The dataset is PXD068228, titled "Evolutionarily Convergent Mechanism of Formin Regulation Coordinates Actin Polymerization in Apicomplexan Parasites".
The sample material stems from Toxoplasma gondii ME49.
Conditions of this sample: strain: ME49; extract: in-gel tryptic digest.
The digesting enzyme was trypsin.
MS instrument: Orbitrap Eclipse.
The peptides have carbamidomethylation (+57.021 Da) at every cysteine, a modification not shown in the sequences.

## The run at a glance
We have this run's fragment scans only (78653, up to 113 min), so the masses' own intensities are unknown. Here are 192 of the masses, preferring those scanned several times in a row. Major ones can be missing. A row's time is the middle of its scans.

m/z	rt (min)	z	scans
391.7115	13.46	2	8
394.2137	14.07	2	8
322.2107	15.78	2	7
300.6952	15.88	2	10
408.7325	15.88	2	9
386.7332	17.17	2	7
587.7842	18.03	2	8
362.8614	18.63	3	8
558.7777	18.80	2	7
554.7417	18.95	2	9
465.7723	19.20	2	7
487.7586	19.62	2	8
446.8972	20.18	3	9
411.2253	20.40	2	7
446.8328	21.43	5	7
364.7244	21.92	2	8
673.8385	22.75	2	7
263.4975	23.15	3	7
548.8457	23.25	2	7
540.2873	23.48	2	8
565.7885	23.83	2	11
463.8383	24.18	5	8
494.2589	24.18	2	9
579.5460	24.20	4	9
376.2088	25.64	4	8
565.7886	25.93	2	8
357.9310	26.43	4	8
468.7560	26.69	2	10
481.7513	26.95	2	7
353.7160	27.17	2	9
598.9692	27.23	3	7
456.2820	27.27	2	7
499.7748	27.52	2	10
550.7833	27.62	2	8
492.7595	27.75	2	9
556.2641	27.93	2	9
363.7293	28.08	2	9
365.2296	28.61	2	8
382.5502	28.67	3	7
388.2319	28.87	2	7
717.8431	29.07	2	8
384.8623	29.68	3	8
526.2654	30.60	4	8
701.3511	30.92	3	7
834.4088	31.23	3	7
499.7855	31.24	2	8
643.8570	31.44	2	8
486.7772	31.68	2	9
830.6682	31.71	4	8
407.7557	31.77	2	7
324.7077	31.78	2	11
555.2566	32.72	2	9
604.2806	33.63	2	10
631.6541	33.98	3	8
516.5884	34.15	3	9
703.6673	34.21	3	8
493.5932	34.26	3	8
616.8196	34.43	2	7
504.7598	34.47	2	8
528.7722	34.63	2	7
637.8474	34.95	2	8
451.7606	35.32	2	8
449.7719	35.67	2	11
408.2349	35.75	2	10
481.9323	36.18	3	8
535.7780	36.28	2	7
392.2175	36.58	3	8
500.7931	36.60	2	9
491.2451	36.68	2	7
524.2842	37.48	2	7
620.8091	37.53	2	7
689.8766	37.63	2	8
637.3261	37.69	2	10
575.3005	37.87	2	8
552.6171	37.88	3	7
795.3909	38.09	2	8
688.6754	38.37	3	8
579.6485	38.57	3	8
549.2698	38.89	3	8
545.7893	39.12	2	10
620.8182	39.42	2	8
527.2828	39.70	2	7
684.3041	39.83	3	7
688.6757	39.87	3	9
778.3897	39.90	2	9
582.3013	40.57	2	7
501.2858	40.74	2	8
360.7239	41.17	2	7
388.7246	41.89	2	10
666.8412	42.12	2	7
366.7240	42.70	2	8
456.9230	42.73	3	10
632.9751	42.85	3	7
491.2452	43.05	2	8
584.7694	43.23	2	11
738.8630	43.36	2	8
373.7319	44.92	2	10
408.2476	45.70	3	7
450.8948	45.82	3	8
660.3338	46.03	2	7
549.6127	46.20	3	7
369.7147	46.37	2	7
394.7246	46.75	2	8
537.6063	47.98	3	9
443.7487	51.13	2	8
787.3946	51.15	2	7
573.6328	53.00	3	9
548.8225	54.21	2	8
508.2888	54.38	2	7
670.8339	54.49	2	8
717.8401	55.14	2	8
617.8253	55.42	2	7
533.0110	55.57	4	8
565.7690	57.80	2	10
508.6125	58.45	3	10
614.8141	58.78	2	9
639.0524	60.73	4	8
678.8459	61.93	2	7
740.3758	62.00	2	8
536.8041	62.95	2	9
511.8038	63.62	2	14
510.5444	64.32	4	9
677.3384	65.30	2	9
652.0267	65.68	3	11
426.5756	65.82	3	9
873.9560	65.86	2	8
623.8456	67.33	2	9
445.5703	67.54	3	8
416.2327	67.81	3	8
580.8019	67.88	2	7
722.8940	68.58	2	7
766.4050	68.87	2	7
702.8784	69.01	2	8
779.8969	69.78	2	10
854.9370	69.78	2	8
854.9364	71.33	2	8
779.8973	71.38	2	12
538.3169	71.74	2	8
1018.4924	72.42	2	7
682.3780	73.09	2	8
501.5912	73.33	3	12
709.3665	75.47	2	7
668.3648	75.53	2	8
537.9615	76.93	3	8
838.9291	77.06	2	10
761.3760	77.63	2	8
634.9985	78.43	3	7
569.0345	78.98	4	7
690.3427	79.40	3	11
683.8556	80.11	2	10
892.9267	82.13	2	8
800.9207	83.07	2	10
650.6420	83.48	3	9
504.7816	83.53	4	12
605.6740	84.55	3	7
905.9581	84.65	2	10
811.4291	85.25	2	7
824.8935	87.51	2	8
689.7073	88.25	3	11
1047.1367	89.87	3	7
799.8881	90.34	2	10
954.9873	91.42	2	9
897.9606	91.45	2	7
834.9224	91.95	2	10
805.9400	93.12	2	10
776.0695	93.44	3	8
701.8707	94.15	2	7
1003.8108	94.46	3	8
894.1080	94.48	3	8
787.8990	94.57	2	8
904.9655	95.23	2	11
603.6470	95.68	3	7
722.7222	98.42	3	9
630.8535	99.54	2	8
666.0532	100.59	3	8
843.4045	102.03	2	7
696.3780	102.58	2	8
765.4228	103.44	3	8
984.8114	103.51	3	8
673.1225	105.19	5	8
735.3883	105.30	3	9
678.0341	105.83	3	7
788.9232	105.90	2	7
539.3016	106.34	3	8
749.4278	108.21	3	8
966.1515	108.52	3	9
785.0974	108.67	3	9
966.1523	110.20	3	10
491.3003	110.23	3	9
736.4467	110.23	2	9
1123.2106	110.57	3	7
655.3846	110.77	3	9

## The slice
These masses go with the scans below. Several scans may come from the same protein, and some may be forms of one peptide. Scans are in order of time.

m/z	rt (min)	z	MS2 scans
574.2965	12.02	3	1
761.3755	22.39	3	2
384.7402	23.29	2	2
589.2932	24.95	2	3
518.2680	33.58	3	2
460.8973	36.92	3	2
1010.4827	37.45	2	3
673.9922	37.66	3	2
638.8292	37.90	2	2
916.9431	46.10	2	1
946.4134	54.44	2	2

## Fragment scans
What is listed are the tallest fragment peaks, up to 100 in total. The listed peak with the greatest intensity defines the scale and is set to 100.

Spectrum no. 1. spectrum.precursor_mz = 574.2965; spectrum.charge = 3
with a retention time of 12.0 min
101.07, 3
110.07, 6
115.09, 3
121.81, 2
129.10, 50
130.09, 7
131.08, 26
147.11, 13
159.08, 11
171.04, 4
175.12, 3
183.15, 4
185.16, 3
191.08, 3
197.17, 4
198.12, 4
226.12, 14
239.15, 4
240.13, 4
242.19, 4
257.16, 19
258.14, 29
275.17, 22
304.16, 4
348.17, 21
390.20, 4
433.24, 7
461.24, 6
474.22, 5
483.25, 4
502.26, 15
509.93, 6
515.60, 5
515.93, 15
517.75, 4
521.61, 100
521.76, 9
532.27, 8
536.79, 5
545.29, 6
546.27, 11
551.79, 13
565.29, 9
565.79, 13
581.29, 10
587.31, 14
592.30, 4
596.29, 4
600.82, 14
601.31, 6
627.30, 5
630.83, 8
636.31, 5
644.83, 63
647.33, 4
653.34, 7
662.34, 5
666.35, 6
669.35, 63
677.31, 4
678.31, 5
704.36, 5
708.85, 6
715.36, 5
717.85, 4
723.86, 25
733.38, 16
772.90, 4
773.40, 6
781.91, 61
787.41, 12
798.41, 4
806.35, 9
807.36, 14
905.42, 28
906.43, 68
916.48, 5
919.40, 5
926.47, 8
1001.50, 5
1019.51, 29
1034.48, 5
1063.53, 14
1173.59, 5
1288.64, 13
Annotated peaks: {"immonium Q": 101.07, "immonium H": 110.07, "y1-H2O": 129.10, "y1-NH3": 130.09, "a2": 131.08, "y1": 147.11, "b2": 159.08, "y2-H2O": 257.16, "y2-NH3": 258.14, "y2": 275.17, "y3": 390.20, "y4": 461.24, "b9++": 502.26, "y14+++": 521.61, "y10++": 536.79, "y15+++": 545.29, "b11++": 581.29, "y11-NH3++": 592.30, "y11++": 600.82, "b12++": 630.83, "internal PQHQR": 647.33, "b13++": 666.35, "y12++": 669.35, "b14++": 723.86, "y13++": 733.38, "y14-H2O++": 772.90, "y14-NH3++": 773.40, "y14++": 781.91, "b7-H2O": 787.41, "y9": 916.48}
Assignment: SAPQHQRPTSAVADQK
Confidence: 99%
Protein: Uncharacterized protein (TGME49_232800, S8EZP4)

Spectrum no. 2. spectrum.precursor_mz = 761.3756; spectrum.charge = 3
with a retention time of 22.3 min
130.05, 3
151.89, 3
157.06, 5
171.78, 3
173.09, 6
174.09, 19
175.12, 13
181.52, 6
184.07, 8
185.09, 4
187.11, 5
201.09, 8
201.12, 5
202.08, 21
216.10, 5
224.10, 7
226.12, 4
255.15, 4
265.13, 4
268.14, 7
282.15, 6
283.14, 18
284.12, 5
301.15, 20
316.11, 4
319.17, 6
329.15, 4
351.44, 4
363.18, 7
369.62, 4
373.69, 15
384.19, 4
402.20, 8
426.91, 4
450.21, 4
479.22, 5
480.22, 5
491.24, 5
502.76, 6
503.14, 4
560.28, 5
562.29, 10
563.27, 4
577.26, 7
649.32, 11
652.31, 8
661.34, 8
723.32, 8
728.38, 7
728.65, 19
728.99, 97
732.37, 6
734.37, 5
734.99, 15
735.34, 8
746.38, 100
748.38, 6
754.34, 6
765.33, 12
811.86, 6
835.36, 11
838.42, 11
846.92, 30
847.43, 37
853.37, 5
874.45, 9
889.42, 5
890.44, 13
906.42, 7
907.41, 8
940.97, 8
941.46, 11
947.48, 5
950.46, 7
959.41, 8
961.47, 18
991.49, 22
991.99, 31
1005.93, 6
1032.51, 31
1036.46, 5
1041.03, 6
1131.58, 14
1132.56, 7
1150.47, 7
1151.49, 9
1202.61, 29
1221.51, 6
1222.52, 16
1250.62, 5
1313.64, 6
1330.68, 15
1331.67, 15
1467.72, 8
Annotated peaks: {"a2": 174.09, "y1": 175.12, "b2-H2O": 184.07, "internal SP": 185.09, "internal SV": 187.11, "internal VT": 201.12, "b2": 202.08, "internal SQ": 216.10, "internal QP": 226.12, "b3-H2O": 283.14, "b3-NH3": 284.12, "b3": 301.15, "y3": 319.17, "internal PGAH": 363.18, "y8++": 373.69, "b4-H2O": 384.19, "b4": 402.20, "internal PGAHQ": 491.24, "y7": 649.32, "b14-H2O++": 652.31, "y8-H2O": 728.38, "y15++": 734.37, "y8": 746.38, "y18-NH3++": 838.42, "y18++": 846.92, "y18++ 13C": 847.43, "y9": 874.45, "b19++": 889.42, "y19++": 890.44, "y20++": 940.97, "y10": 961.47, "y21++": 991.49, "y21++ 13C": 991.99, "y11": 1032.51, "y22++": 1041.03, "y12": 1131.58, "y13": 1202.61, "b13": 1250.62, "y14-NH3": 1313.64, "y14": 1330.68, "y15": 1467.72}
Assignment: NSVTTSPGAHQAVASQPSGSVGSR
Confidence: 99%
Protein: Uncharacterized protein (TGME49_232800, S8EZP4)

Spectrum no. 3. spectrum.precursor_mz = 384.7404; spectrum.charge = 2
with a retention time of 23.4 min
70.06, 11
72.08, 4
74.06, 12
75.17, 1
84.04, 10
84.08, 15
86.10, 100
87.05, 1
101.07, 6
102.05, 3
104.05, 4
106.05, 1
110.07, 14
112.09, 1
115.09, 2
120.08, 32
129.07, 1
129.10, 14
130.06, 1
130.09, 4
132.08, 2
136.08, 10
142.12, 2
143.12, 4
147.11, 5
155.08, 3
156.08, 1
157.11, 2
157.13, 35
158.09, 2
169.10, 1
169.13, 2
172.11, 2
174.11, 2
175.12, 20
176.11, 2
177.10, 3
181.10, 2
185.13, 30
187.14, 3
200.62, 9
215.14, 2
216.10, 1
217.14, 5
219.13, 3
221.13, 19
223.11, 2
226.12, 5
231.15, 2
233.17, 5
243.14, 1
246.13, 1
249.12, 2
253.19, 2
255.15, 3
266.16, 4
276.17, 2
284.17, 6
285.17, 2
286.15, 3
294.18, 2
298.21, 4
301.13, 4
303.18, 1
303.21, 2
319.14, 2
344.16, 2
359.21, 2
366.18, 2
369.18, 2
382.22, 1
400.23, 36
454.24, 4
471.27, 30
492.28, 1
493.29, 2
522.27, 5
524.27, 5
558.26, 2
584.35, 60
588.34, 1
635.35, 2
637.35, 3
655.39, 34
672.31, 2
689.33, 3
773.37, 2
Annotated peaks: {"immonium P": 70.06, "immonium Q-NH3": 84.04, "immonium L/I": 86.10, "immonium Q": 101.07, "immonium R-NH3": 112.09, "y1-H2O": 157.11, "a2": 157.13, "y1-NH3": 158.09, "internal AP": 169.10, "y1": 175.12, "b2": 185.13, "internal PQ": 226.12, "y2-NH3": 286.15, "b3": 298.21, "y2": 303.18, "y3-H2O": 382.22, "y3": 400.23, "y4-NH3": 454.24, "y4": 471.27, "y5": 584.35, "y6": 655.39}
Assignment: LALAPQR
Confidence: 99%
Protein: Uncharacterized protein (TGME49_232800, S8EZP4)

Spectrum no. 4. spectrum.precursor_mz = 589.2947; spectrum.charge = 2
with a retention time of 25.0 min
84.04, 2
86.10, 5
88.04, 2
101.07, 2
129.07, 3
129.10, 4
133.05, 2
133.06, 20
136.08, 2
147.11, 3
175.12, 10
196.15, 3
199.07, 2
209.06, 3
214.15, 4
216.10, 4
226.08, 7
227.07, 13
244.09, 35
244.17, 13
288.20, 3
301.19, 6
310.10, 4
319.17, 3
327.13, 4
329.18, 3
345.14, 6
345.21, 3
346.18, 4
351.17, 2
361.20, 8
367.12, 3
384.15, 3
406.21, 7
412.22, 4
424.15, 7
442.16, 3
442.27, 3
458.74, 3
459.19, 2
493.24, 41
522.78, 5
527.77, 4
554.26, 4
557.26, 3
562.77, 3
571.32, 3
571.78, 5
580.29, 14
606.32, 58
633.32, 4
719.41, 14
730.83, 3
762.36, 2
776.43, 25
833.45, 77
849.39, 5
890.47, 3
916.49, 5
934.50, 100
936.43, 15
Annotated peaks: {"immonium Q-NH3": 84.04, "immonium L/I": 86.10, "a1": 88.04, "immonium Q": 101.07, "y1": 175.12, "a2": 216.10, "b2-H2O": 226.08, "b2-NH3": 227.07, "b2": 244.09, "y3": 319.17, "b3-H2O": 327.13, "internal TGGI": 329.18, "b3": 345.14, "b4-H2O": 384.15, "y4": 406.21, "b5-NH3": 442.16, "y10-H2O++": 458.74, "b5": 459.19, "y5": 493.24, "y11-H2O++": 522.78, "b6-H2O": 554.26, "precursor-H2O++": 580.29, "y6": 606.32, "y7": 719.41, "y8": 776.43, "y9": 833.45, "y10-H2O": 916.49, "y10": 934.50}
Assignment: DQTGGIISSGSR
Confidence: 99%
Protein: Uncharacterized protein (TGME49_232800, S8EZP4)

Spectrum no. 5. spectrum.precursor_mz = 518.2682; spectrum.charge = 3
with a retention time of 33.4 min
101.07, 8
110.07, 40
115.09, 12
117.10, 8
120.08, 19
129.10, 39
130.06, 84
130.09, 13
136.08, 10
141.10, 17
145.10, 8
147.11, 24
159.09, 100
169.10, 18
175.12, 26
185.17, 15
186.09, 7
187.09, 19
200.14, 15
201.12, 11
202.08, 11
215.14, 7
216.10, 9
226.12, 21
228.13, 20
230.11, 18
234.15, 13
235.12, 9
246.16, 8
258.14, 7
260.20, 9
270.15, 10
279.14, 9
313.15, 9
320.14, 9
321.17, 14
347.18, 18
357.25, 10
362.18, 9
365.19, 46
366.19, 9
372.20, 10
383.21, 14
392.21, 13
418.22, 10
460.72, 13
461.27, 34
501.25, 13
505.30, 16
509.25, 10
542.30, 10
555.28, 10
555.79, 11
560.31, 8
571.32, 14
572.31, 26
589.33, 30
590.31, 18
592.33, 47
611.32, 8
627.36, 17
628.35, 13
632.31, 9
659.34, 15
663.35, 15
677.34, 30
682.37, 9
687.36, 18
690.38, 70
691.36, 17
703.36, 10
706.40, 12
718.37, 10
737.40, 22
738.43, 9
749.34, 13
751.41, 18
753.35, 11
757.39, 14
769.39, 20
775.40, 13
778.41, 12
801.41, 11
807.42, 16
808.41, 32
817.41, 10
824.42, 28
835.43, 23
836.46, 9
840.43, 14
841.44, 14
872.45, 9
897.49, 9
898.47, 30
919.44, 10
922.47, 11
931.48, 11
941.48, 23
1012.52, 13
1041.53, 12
Annotated peaks: {"y1-H2O": 129.10, "y1-NH3": 130.09, "y1": 147.11, "immonium W": 159.09, "internal ASG": 216.10, "b5-H2O++": 228.13, "y2": 234.15, "internal SVA": 258.14, "y3": 321.17, "y4": 392.21, "y8++": 418.22, "y5": 505.30, "b6-H2O": 542.30, "b6": 560.31, "y6": 592.33, "a8": 690.38, "b8": 718.37, "b9-H2O": 757.39, "b9": 775.40, "y7": 778.41, "y8-H2O": 817.41, "y8": 835.43, "y9": 922.47}
Assignment: KSVASSASGWSLASSK
Confidence: 90%
Protein: Uncharacterized protein (TGME49_232800, S8EZP4)

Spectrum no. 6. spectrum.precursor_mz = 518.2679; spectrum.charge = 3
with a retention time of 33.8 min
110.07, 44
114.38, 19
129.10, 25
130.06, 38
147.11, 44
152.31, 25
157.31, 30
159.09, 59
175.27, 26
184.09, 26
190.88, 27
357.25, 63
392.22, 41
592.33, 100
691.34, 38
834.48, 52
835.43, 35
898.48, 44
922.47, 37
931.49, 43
Same precursor as scan 5 and at about the same time. Recurring here: scan 5's y1, y4, y6, y8 and y9.
Annotated peaks: {"y1-H2O": 129.10, "y1": 147.11, "immonium W": 159.09, "y4": 392.22, "y6": 592.33, "y8": 835.43, "y9": 922.47}
Assignment: KSVASSASGWSLASSK
Confidence: 90%
Protein: Uncharacterized protein (TGME49_232800, S8EZP4)

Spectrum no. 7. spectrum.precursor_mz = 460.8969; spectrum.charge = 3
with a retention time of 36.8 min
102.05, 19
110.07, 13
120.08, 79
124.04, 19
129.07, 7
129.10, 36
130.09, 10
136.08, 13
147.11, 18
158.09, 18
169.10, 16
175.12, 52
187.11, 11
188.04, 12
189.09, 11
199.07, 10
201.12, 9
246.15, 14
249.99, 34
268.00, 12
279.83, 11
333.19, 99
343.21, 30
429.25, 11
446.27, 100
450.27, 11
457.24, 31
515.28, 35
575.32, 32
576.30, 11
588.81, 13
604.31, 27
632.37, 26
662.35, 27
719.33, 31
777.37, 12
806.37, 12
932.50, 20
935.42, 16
Annotated peaks: {"immonium E": 102.05, "immonium F": 120.08, "y1-NH3": 158.09, "y1": 175.12, "internal LS": 201.12, "y2": 246.15, "y3": 333.19, "y4-NH3": 429.25, "y4": 446.27, "b5": 457.24, "y5": 575.32, "b6": 604.31, "y6": 662.35, "b7": 719.33, "y7": 777.37, "b8": 806.37, "b9": 935.42}
Assignment: KDVGGFDSELSAR
Confidence: 99%
Protein: Uncharacterized protein (TGME49_232800, S8EZP4)

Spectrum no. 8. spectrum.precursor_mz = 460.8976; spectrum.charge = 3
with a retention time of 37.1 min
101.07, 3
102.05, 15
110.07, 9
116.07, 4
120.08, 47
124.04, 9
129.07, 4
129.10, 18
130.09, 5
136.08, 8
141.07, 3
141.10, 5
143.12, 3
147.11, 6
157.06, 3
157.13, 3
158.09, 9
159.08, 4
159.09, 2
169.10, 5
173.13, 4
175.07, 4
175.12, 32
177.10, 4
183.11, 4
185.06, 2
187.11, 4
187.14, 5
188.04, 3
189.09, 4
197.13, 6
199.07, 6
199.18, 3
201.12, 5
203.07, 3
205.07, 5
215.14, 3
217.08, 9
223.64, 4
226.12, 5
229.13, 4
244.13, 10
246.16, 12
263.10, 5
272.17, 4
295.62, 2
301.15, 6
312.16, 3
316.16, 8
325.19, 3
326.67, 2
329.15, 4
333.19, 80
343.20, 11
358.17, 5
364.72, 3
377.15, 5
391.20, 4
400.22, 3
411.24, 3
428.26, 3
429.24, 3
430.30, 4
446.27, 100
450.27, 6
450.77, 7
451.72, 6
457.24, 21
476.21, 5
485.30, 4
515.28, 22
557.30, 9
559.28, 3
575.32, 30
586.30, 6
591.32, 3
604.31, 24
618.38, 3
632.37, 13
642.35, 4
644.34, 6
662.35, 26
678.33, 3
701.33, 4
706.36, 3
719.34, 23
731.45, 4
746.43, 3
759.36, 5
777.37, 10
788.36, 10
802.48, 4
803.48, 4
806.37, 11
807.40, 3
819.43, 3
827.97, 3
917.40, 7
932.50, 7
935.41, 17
The same precursor as scan 7 and at about the same time. Shared peaks include that scan's b9, y1, y2, y3, y4, y5, y6 and y7.
Annotated peaks: {"immonium E": 102.05, "immonium F": 120.08, "internal SA-H2O": 141.07, "y1-NH3": 158.09, "internal SA": 159.08, "internal LS-CO": 173.13, "internal DS-CO": 175.07, "y1": 175.12, "internal LS-H2O": 183.11, "internal DS-H2O": 185.06, "internal SE-CO": 189.09, "internal SE-H2O": 199.07, "internal LS": 201.12, "internal DS": 203.07, "internal SE": 217.08, "y4++": 223.64, "b2-H2O": 226.12, "y2-NH3": 229.13, "b2": 244.13, "y2": 246.16, "internal FD": 263.10, "y3-NH3": 316.16, "b3-H2O": 325.19, "internal DVGG": 329.15, "y3": 333.19, "b3": 343.20, "internal GGFD": 377.15, "b4": 400.22, "y4-H2O": 428.26, "y4-NH3": 429.24, "y4": 446.27, "b5": 457.24, "y5-H2O": 557.30, "y5": 575.32, "b6-H2O": 586.30, "b6": 604.31, "y6-H2O": 644.34, "y6": 662.35, "b7-H2O": 701.33, "b7": 719.34, "y7-H2O": 759.36, "y7": 777.37, "b8-H2O": 788.36, "b8": 806.37, "b9-H2O": 917.40, "b9": 935.41}
Assignment: KDVGGFDSELSAR
Confidence: 99%
Protein: Uncharacterized protein (TGME49_232800, S8EZP4)

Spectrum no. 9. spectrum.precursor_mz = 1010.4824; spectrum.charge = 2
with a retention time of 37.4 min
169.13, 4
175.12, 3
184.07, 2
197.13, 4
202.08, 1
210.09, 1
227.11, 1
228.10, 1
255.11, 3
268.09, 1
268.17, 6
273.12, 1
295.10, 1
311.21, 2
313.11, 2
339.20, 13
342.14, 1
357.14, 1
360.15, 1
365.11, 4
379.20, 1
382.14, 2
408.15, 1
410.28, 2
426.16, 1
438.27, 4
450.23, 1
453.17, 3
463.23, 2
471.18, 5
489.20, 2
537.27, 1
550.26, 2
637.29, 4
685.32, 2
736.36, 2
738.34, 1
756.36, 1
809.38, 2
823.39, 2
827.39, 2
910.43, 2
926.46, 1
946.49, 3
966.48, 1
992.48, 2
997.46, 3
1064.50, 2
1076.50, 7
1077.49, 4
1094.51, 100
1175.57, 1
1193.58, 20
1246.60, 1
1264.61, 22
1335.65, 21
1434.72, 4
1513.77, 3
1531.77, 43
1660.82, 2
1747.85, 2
Annotated peaks: {"internal PV-CO": 169.13, "y1": 175.12, "b3-H2O": 184.07, "internal PV": 197.13, "b3": 202.08, "b4-H2O": 255.11, "internal PVA": 268.17, "b4": 273.12, "internal PVAA": 339.20, "b5-H2O": 342.14, "b5": 360.15, "internal PVAAV": 438.27, "y5": 463.23, "b6-H2O": 471.18, "b6": 489.20, "y6": 550.26, "y7": 637.29, "b8": 685.32, "y8": 736.36, "b9-H2O": 738.34, "b9": 756.36, "b10-H2O": 809.38, "y9": 823.39, "b10": 827.39, "y10": 910.43, "b11": 926.46, "y11": 997.46, "y12-H2O": 1076.50, "y12-NH3": 1077.49, "y12": 1094.51, "y13-H2O": 1175.57, "y13": 1193.58, "y14-H2O": 1246.60, "y14": 1264.61, "y15": 1335.65, "y16": 1434.72, "y17-H2O": 1513.77, "y17": 1531.77, "y18": 1660.82, "y19": 1747.85}
Assignment: GGSASEPVAAVPSSSVSSGGSSR
Confidence: 99%
Protein: Uncharacterized protein (TGME49_232800, S8EZP4)

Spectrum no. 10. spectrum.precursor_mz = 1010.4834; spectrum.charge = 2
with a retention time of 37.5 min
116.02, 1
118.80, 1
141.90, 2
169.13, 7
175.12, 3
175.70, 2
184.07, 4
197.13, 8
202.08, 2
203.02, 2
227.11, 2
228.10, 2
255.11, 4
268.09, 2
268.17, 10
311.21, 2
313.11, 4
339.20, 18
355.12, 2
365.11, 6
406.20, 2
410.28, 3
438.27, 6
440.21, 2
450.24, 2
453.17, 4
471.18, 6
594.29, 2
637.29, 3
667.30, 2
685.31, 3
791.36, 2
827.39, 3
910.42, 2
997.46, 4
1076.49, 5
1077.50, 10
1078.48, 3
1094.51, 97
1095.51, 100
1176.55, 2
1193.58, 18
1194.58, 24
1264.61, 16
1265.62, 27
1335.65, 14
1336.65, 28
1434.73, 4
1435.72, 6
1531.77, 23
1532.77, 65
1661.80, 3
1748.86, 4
Same precursor as scan 9 and at about the same time. Shared peaks include that scan's y10, y11, y12, y13, y14, y15, y16 and y17.
Annotated peaks: {"y1": 175.12, "b3-H2O": 184.07, "b3": 202.08, "b4-H2O": 255.11, "internal PVA": 268.17, "internal PVAA": 339.20, "y4": 406.20, "internal PVAAV": 438.27, "b6-H2O": 471.18, "y7": 637.29, "b8-H2O": 667.30, "b8": 685.31, "b10": 827.39, "y10": 910.42, "y11": 997.46, "y12-H2O": 1076.49, "y12": 1094.51, "y12 13C": 1095.51, "y13-NH3": 1176.55, "y13": 1193.58, "y13 13C": 1194.58, "y14": 1264.61, "y15": 1335.65, "y16": 1434.73, "y17": 1531.77}
Assignment: GGSASEPVAAVPSSSVSSGGSSR
Confidence: 99%
Protein: Uncharacterized protein (TGME49_232800, S8EZP4)

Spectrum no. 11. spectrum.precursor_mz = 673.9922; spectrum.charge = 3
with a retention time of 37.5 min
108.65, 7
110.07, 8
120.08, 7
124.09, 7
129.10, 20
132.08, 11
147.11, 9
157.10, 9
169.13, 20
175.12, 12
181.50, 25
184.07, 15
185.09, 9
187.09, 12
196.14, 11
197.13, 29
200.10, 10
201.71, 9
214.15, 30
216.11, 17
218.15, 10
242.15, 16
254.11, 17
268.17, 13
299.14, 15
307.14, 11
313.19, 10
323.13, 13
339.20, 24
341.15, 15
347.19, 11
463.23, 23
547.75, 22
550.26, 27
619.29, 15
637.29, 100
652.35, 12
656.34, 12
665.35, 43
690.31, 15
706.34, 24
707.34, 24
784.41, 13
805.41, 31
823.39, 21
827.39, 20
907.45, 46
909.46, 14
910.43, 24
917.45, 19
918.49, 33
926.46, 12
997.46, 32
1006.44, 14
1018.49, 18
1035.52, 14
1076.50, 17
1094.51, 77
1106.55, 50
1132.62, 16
The same neutral mass as scan 10, at another charge and at about the same time. Shared peaks include scan 10's b10, y1, y7, y10, y11 and y12.
Annotated peaks: {"y1": 175.12, "b3-H2O": 184.07, "internal VAA": 242.15, "internal PVA": 268.17, "internal PVAA": 339.20, "y5": 463.23, "y12++": 547.75, "y6": 550.26, "y7": 637.29, "y9": 823.39, "b10": 827.39, "y10": 910.43, "b11": 926.46, "y11": 997.46, "y12-H2O": 1076.50, "y12": 1094.51}
Assignment: GGSASEPVAAVPSSSVSSGGSSR
Confidence: 90%
Protein: Uncharacterized protein (TGME49_232800, S8EZP4)

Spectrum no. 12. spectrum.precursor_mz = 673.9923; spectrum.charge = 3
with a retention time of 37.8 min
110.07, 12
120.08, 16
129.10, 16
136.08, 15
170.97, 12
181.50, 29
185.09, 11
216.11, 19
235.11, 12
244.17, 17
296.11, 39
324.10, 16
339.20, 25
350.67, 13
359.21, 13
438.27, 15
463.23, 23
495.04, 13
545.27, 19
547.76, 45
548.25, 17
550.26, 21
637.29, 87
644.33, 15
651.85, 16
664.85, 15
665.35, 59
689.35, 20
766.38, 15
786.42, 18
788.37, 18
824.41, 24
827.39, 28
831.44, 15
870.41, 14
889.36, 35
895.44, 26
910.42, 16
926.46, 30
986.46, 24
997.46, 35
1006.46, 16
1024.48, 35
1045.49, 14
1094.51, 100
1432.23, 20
Same precursor as scan 11 and at about the same time. The peaks in common include that scan's b11, y5, y6, y7, y10, y11, y12 and y12++.
Annotated peaks: {"internal PVAA": 339.20, "internal PVAAV": 438.27, "y5": 463.23, "y12++": 547.76, "y6": 550.26, "y7": 637.29, "y17++": 766.38, "b10": 827.39, "y10": 910.42, "b11": 926.46, "y11": 997.46, "y12": 1094.51}
Assignment: GGSASEPVAAVPSSSVSSGGSSR
Confidence: 90%
Protein: Uncharacterized protein (TGME49_232800, S8EZP4)

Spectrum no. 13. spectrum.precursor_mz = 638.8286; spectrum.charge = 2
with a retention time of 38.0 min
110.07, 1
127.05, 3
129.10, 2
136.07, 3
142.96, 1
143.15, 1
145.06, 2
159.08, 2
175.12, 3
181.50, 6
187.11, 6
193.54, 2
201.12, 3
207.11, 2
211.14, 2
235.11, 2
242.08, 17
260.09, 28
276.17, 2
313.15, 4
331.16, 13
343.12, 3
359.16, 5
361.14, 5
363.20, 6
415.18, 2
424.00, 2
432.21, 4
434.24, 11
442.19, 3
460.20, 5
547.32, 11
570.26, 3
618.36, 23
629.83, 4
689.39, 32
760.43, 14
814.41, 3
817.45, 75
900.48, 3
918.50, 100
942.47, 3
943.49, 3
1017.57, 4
Annotated peaks: {"b2-H2O": 127.05, "b2": 145.06, "internal TG": 159.08, "y1": 175.12, "internal VT": 201.12, "b3-H2O": 242.08, "b3": 260.09, "y2": 276.17, "a4": 331.16, "b4": 359.16, "y3": 363.20, "a5": 432.21, "y4": 434.24, "b5-H2O": 442.19, "b5": 460.20, "y5": 547.32, "b7-H2O": 570.26, "y6": 618.36, "y7": 689.39, "y8": 760.43, "y9": 817.45, "y10-H2O": 900.48, "y10": 918.50, "y11": 1017.57}
Assignment: GSDVTGAAALASTR
Confidence: 99%
Protein: Uncharacterized protein (TGME49_232800, S8EZP4)

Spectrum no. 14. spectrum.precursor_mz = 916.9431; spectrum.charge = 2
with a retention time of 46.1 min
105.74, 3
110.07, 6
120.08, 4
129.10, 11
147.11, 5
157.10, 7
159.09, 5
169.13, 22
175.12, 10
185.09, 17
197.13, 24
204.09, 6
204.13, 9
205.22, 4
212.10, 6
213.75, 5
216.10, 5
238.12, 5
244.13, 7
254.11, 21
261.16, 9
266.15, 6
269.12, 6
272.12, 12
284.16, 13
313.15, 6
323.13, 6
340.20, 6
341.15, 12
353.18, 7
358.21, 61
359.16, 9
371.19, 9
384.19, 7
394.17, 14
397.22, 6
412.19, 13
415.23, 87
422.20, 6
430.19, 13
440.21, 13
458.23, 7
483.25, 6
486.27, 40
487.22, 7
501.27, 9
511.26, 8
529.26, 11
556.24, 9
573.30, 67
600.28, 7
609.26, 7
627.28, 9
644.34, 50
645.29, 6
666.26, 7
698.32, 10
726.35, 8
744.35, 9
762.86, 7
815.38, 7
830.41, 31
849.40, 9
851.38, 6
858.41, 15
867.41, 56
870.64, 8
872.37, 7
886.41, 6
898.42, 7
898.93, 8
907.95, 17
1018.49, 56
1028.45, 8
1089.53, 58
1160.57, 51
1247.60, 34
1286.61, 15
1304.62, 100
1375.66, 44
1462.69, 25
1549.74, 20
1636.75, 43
Annotated peaks: {"y1-H2O": 129.10, "y1": 147.11, "internal PS-CO": 157.10, "immonium W": 159.09, "a2": 169.13, "internal PS": 185.09, "b2": 197.13, "y2": 204.13, "internal GPG": 212.10, "internal SAG": 216.10, "y3-NH3": 244.13, "internal PSS-H2O": 254.11, "y3": 261.16, "b3-H2O": 266.15, "internal PSS": 272.12, "b3": 284.16, "internal SAGP": 313.15, "y4-H2O": 340.20, "b4-H2O": 353.18, "y4": 358.21, "internal PSSS": 359.16, "b4": 371.19, "y5": 415.23, "internal PSSSA": 430.19, "b5-H2O": 440.21, "y6": 486.27, "internal PSSSAG": 487.22, "b6-H2O": 511.26, "b6": 529.26, "y7": 573.30, "y8": 644.34, "b9-H2O": 726.35, "b9": 744.35, "b10": 815.38, "y9": 830.41, "y20-H2O++": 858.41, "y20++": 867.41, "b11-H2O": 898.42, "precursor-H2O++": 907.95, "y11": 1018.49, "y12": 1089.53, "y13": 1160.57, "y14": 1247.60, "y15-H2O": 1286.61, "y15": 1304.62, "y16": 1375.66, "y17": 1462.69, "y18": 1549.74, "y19": 1636.75}
Assignment: VPSSSAGSAATSWASAGPGGK
Confidence: 99%
Protein: Uncharacterized protein (TGME49_232800, S8EZP4)

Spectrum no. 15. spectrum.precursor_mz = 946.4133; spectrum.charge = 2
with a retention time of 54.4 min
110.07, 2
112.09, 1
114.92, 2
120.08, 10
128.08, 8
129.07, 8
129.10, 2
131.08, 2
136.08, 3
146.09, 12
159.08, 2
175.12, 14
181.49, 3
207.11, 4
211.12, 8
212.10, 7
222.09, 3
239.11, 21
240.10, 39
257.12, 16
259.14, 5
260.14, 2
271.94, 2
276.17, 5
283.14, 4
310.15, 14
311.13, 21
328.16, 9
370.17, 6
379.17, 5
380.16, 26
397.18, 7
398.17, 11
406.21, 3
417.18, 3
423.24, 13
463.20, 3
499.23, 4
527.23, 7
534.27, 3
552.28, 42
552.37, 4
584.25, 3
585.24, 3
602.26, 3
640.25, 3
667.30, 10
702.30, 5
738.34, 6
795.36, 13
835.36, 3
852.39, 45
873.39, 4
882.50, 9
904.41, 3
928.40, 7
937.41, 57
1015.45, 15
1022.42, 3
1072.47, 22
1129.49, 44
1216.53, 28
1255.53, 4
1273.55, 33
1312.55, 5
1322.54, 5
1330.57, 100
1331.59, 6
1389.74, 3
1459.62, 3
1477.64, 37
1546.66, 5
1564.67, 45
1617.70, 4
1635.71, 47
Annotated peaks: {"immonium R-NH3": 112.09, "immonium F": 120.08, "internal GA": 129.07, "internal AS-CO": 131.08, "immonium Y": 136.08, "internal AS": 159.08, "y1": 175.12, "b2-H2O": 239.11, "b2-NH3": 240.10, "b2": 257.12, "y2-NH3": 259.14, "y2": 276.17, "b3-H2O": 310.15, "b3-NH3": 311.13, "b3": 328.16, "b4-H2O": 397.18, "b4-NH3": 398.17, "y3-NH3": 406.21, "y3": 423.24, "y4-H2O": 534.27, "y4": 552.28, "b6-NH3": 602.26, "y5": 667.30, "y6": 738.34, "y7": 795.36, "y8-NH3": 835.36, "y8": 852.39, "precursor-H2O++": 937.41, "y9": 1015.45, "y10": 1072.47, "y11": 1129.49, "y12": 1216.53, "y13-H2O": 1255.53, "y13": 1273.55, "y14-H2O": 1312.55, "b15-H2O": 1322.54, "y14": 1330.57, "y15-H2O": 1459.62, "y15": 1477.64, "y16-H2O": 1546.66, "y16": 1564.67, "y17-H2O": 1617.70, "y17": 1635.71}
Assignment: QQASFGGSGGYGGADEFTR
Confidence: 99%
Protein: Uncharacterized protein (TGME49_232800, S8EZP4)

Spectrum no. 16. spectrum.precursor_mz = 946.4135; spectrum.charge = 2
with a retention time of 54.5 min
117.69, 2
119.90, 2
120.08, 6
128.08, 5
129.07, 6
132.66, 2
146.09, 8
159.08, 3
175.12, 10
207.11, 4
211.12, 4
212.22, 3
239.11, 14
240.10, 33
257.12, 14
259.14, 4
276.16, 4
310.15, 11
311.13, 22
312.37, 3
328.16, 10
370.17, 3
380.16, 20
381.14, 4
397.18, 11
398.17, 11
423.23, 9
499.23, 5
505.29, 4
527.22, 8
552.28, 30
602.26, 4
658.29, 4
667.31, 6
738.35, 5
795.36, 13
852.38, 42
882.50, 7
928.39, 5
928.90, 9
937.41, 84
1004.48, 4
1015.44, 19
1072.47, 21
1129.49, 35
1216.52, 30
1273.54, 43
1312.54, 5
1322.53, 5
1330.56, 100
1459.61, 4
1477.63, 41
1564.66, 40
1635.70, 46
The same precursor as scan 15 and at about the same time. Recurring here: scan 15's y10, y11, y12, y13, y14, y15, y16 and y17.
Annotated peaks: {"immonium F": 120.08, "internal GA": 129.07, "internal AS": 159.08, "y1": 175.12, "b2-H2O": 239.11, "b2-NH3": 240.10, "b2": 257.12, "y2-NH3": 259.14, "y2": 276.16, "b3-H2O": 310.15, "b3-NH3": 311.13, "b3": 328.16, "b4-H2O": 397.18, "b4-NH3": 398.17, "y3": 423.23, "y4": 552.28, "b6-NH3": 602.26, "b7-H2O": 658.29, "y7": 795.36, "y8": 852.38, "precursor-H2O++": 937.41, "y9": 1015.44, "y10": 1072.47, "y11": 1129.49, "y12": 1216.52, "y13": 1273.54, "y14-H2O": 1312.54, "b15-H2O": 1322.53, "y14": 1330.56, "y15": 1477.63, "y16": 1564.66, "y17": 1635.70}
Assignment: QQASFGGSGGYGGADEFTR
Confidence: 99%
Protein: Uncharacterized protein (TGME49_232800, S8EZP4)

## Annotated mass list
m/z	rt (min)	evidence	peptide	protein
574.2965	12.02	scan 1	SAPQHQRPTSAVADQK	Uncharacterized protein (S8EZP4)
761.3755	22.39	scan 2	NSVTTSPGAHQAVASQPSGSVGSR	Uncharacterized protein (S8EZP4)
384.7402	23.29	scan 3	LALAPQR	Uncharacterized protein (S8EZP4)
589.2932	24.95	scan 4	DQTGGIISSGSR	Uncharacterized protein (S8EZP4)
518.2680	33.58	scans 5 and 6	KSVASSASGWSLASSK	Uncharacterized protein (S8EZP4)
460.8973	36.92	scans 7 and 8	KDVGGFDSELSAR	Uncharacterized protein (S8EZP4)
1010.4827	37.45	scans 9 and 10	GGSASEPVAAVPSSSVSSGGSSR	Uncharacterized protein (S8EZP4)
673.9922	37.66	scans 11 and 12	GGSASEPVAAVPSSSVSSGGSSR	Uncharacterized protein (S8EZP4)
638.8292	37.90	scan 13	GSDVTGAAALASTR	Uncharacterized protein (S8EZP4)
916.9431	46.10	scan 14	VPSSSAGSAATSWASAGPGGK	Uncharacterized protein (S8EZP4)
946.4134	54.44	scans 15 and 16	QQASFGGSGGYGGADEFTR	Uncharacterized protein (S8EZP4)

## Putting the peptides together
- Scans 1, 2, 3, 4, 5, 6, 7, 8, 9, 10, 11, 12, 13, 14, 15 and 16: 10 peptides of Uncharacterized protein (TGME49_232800, S8EZP4). These scans cover residues 174-186, 275-298, 338-360, 538-551, 555-561, 564-582, 623-659, 700-715 and 775-786 of its 1503 residues.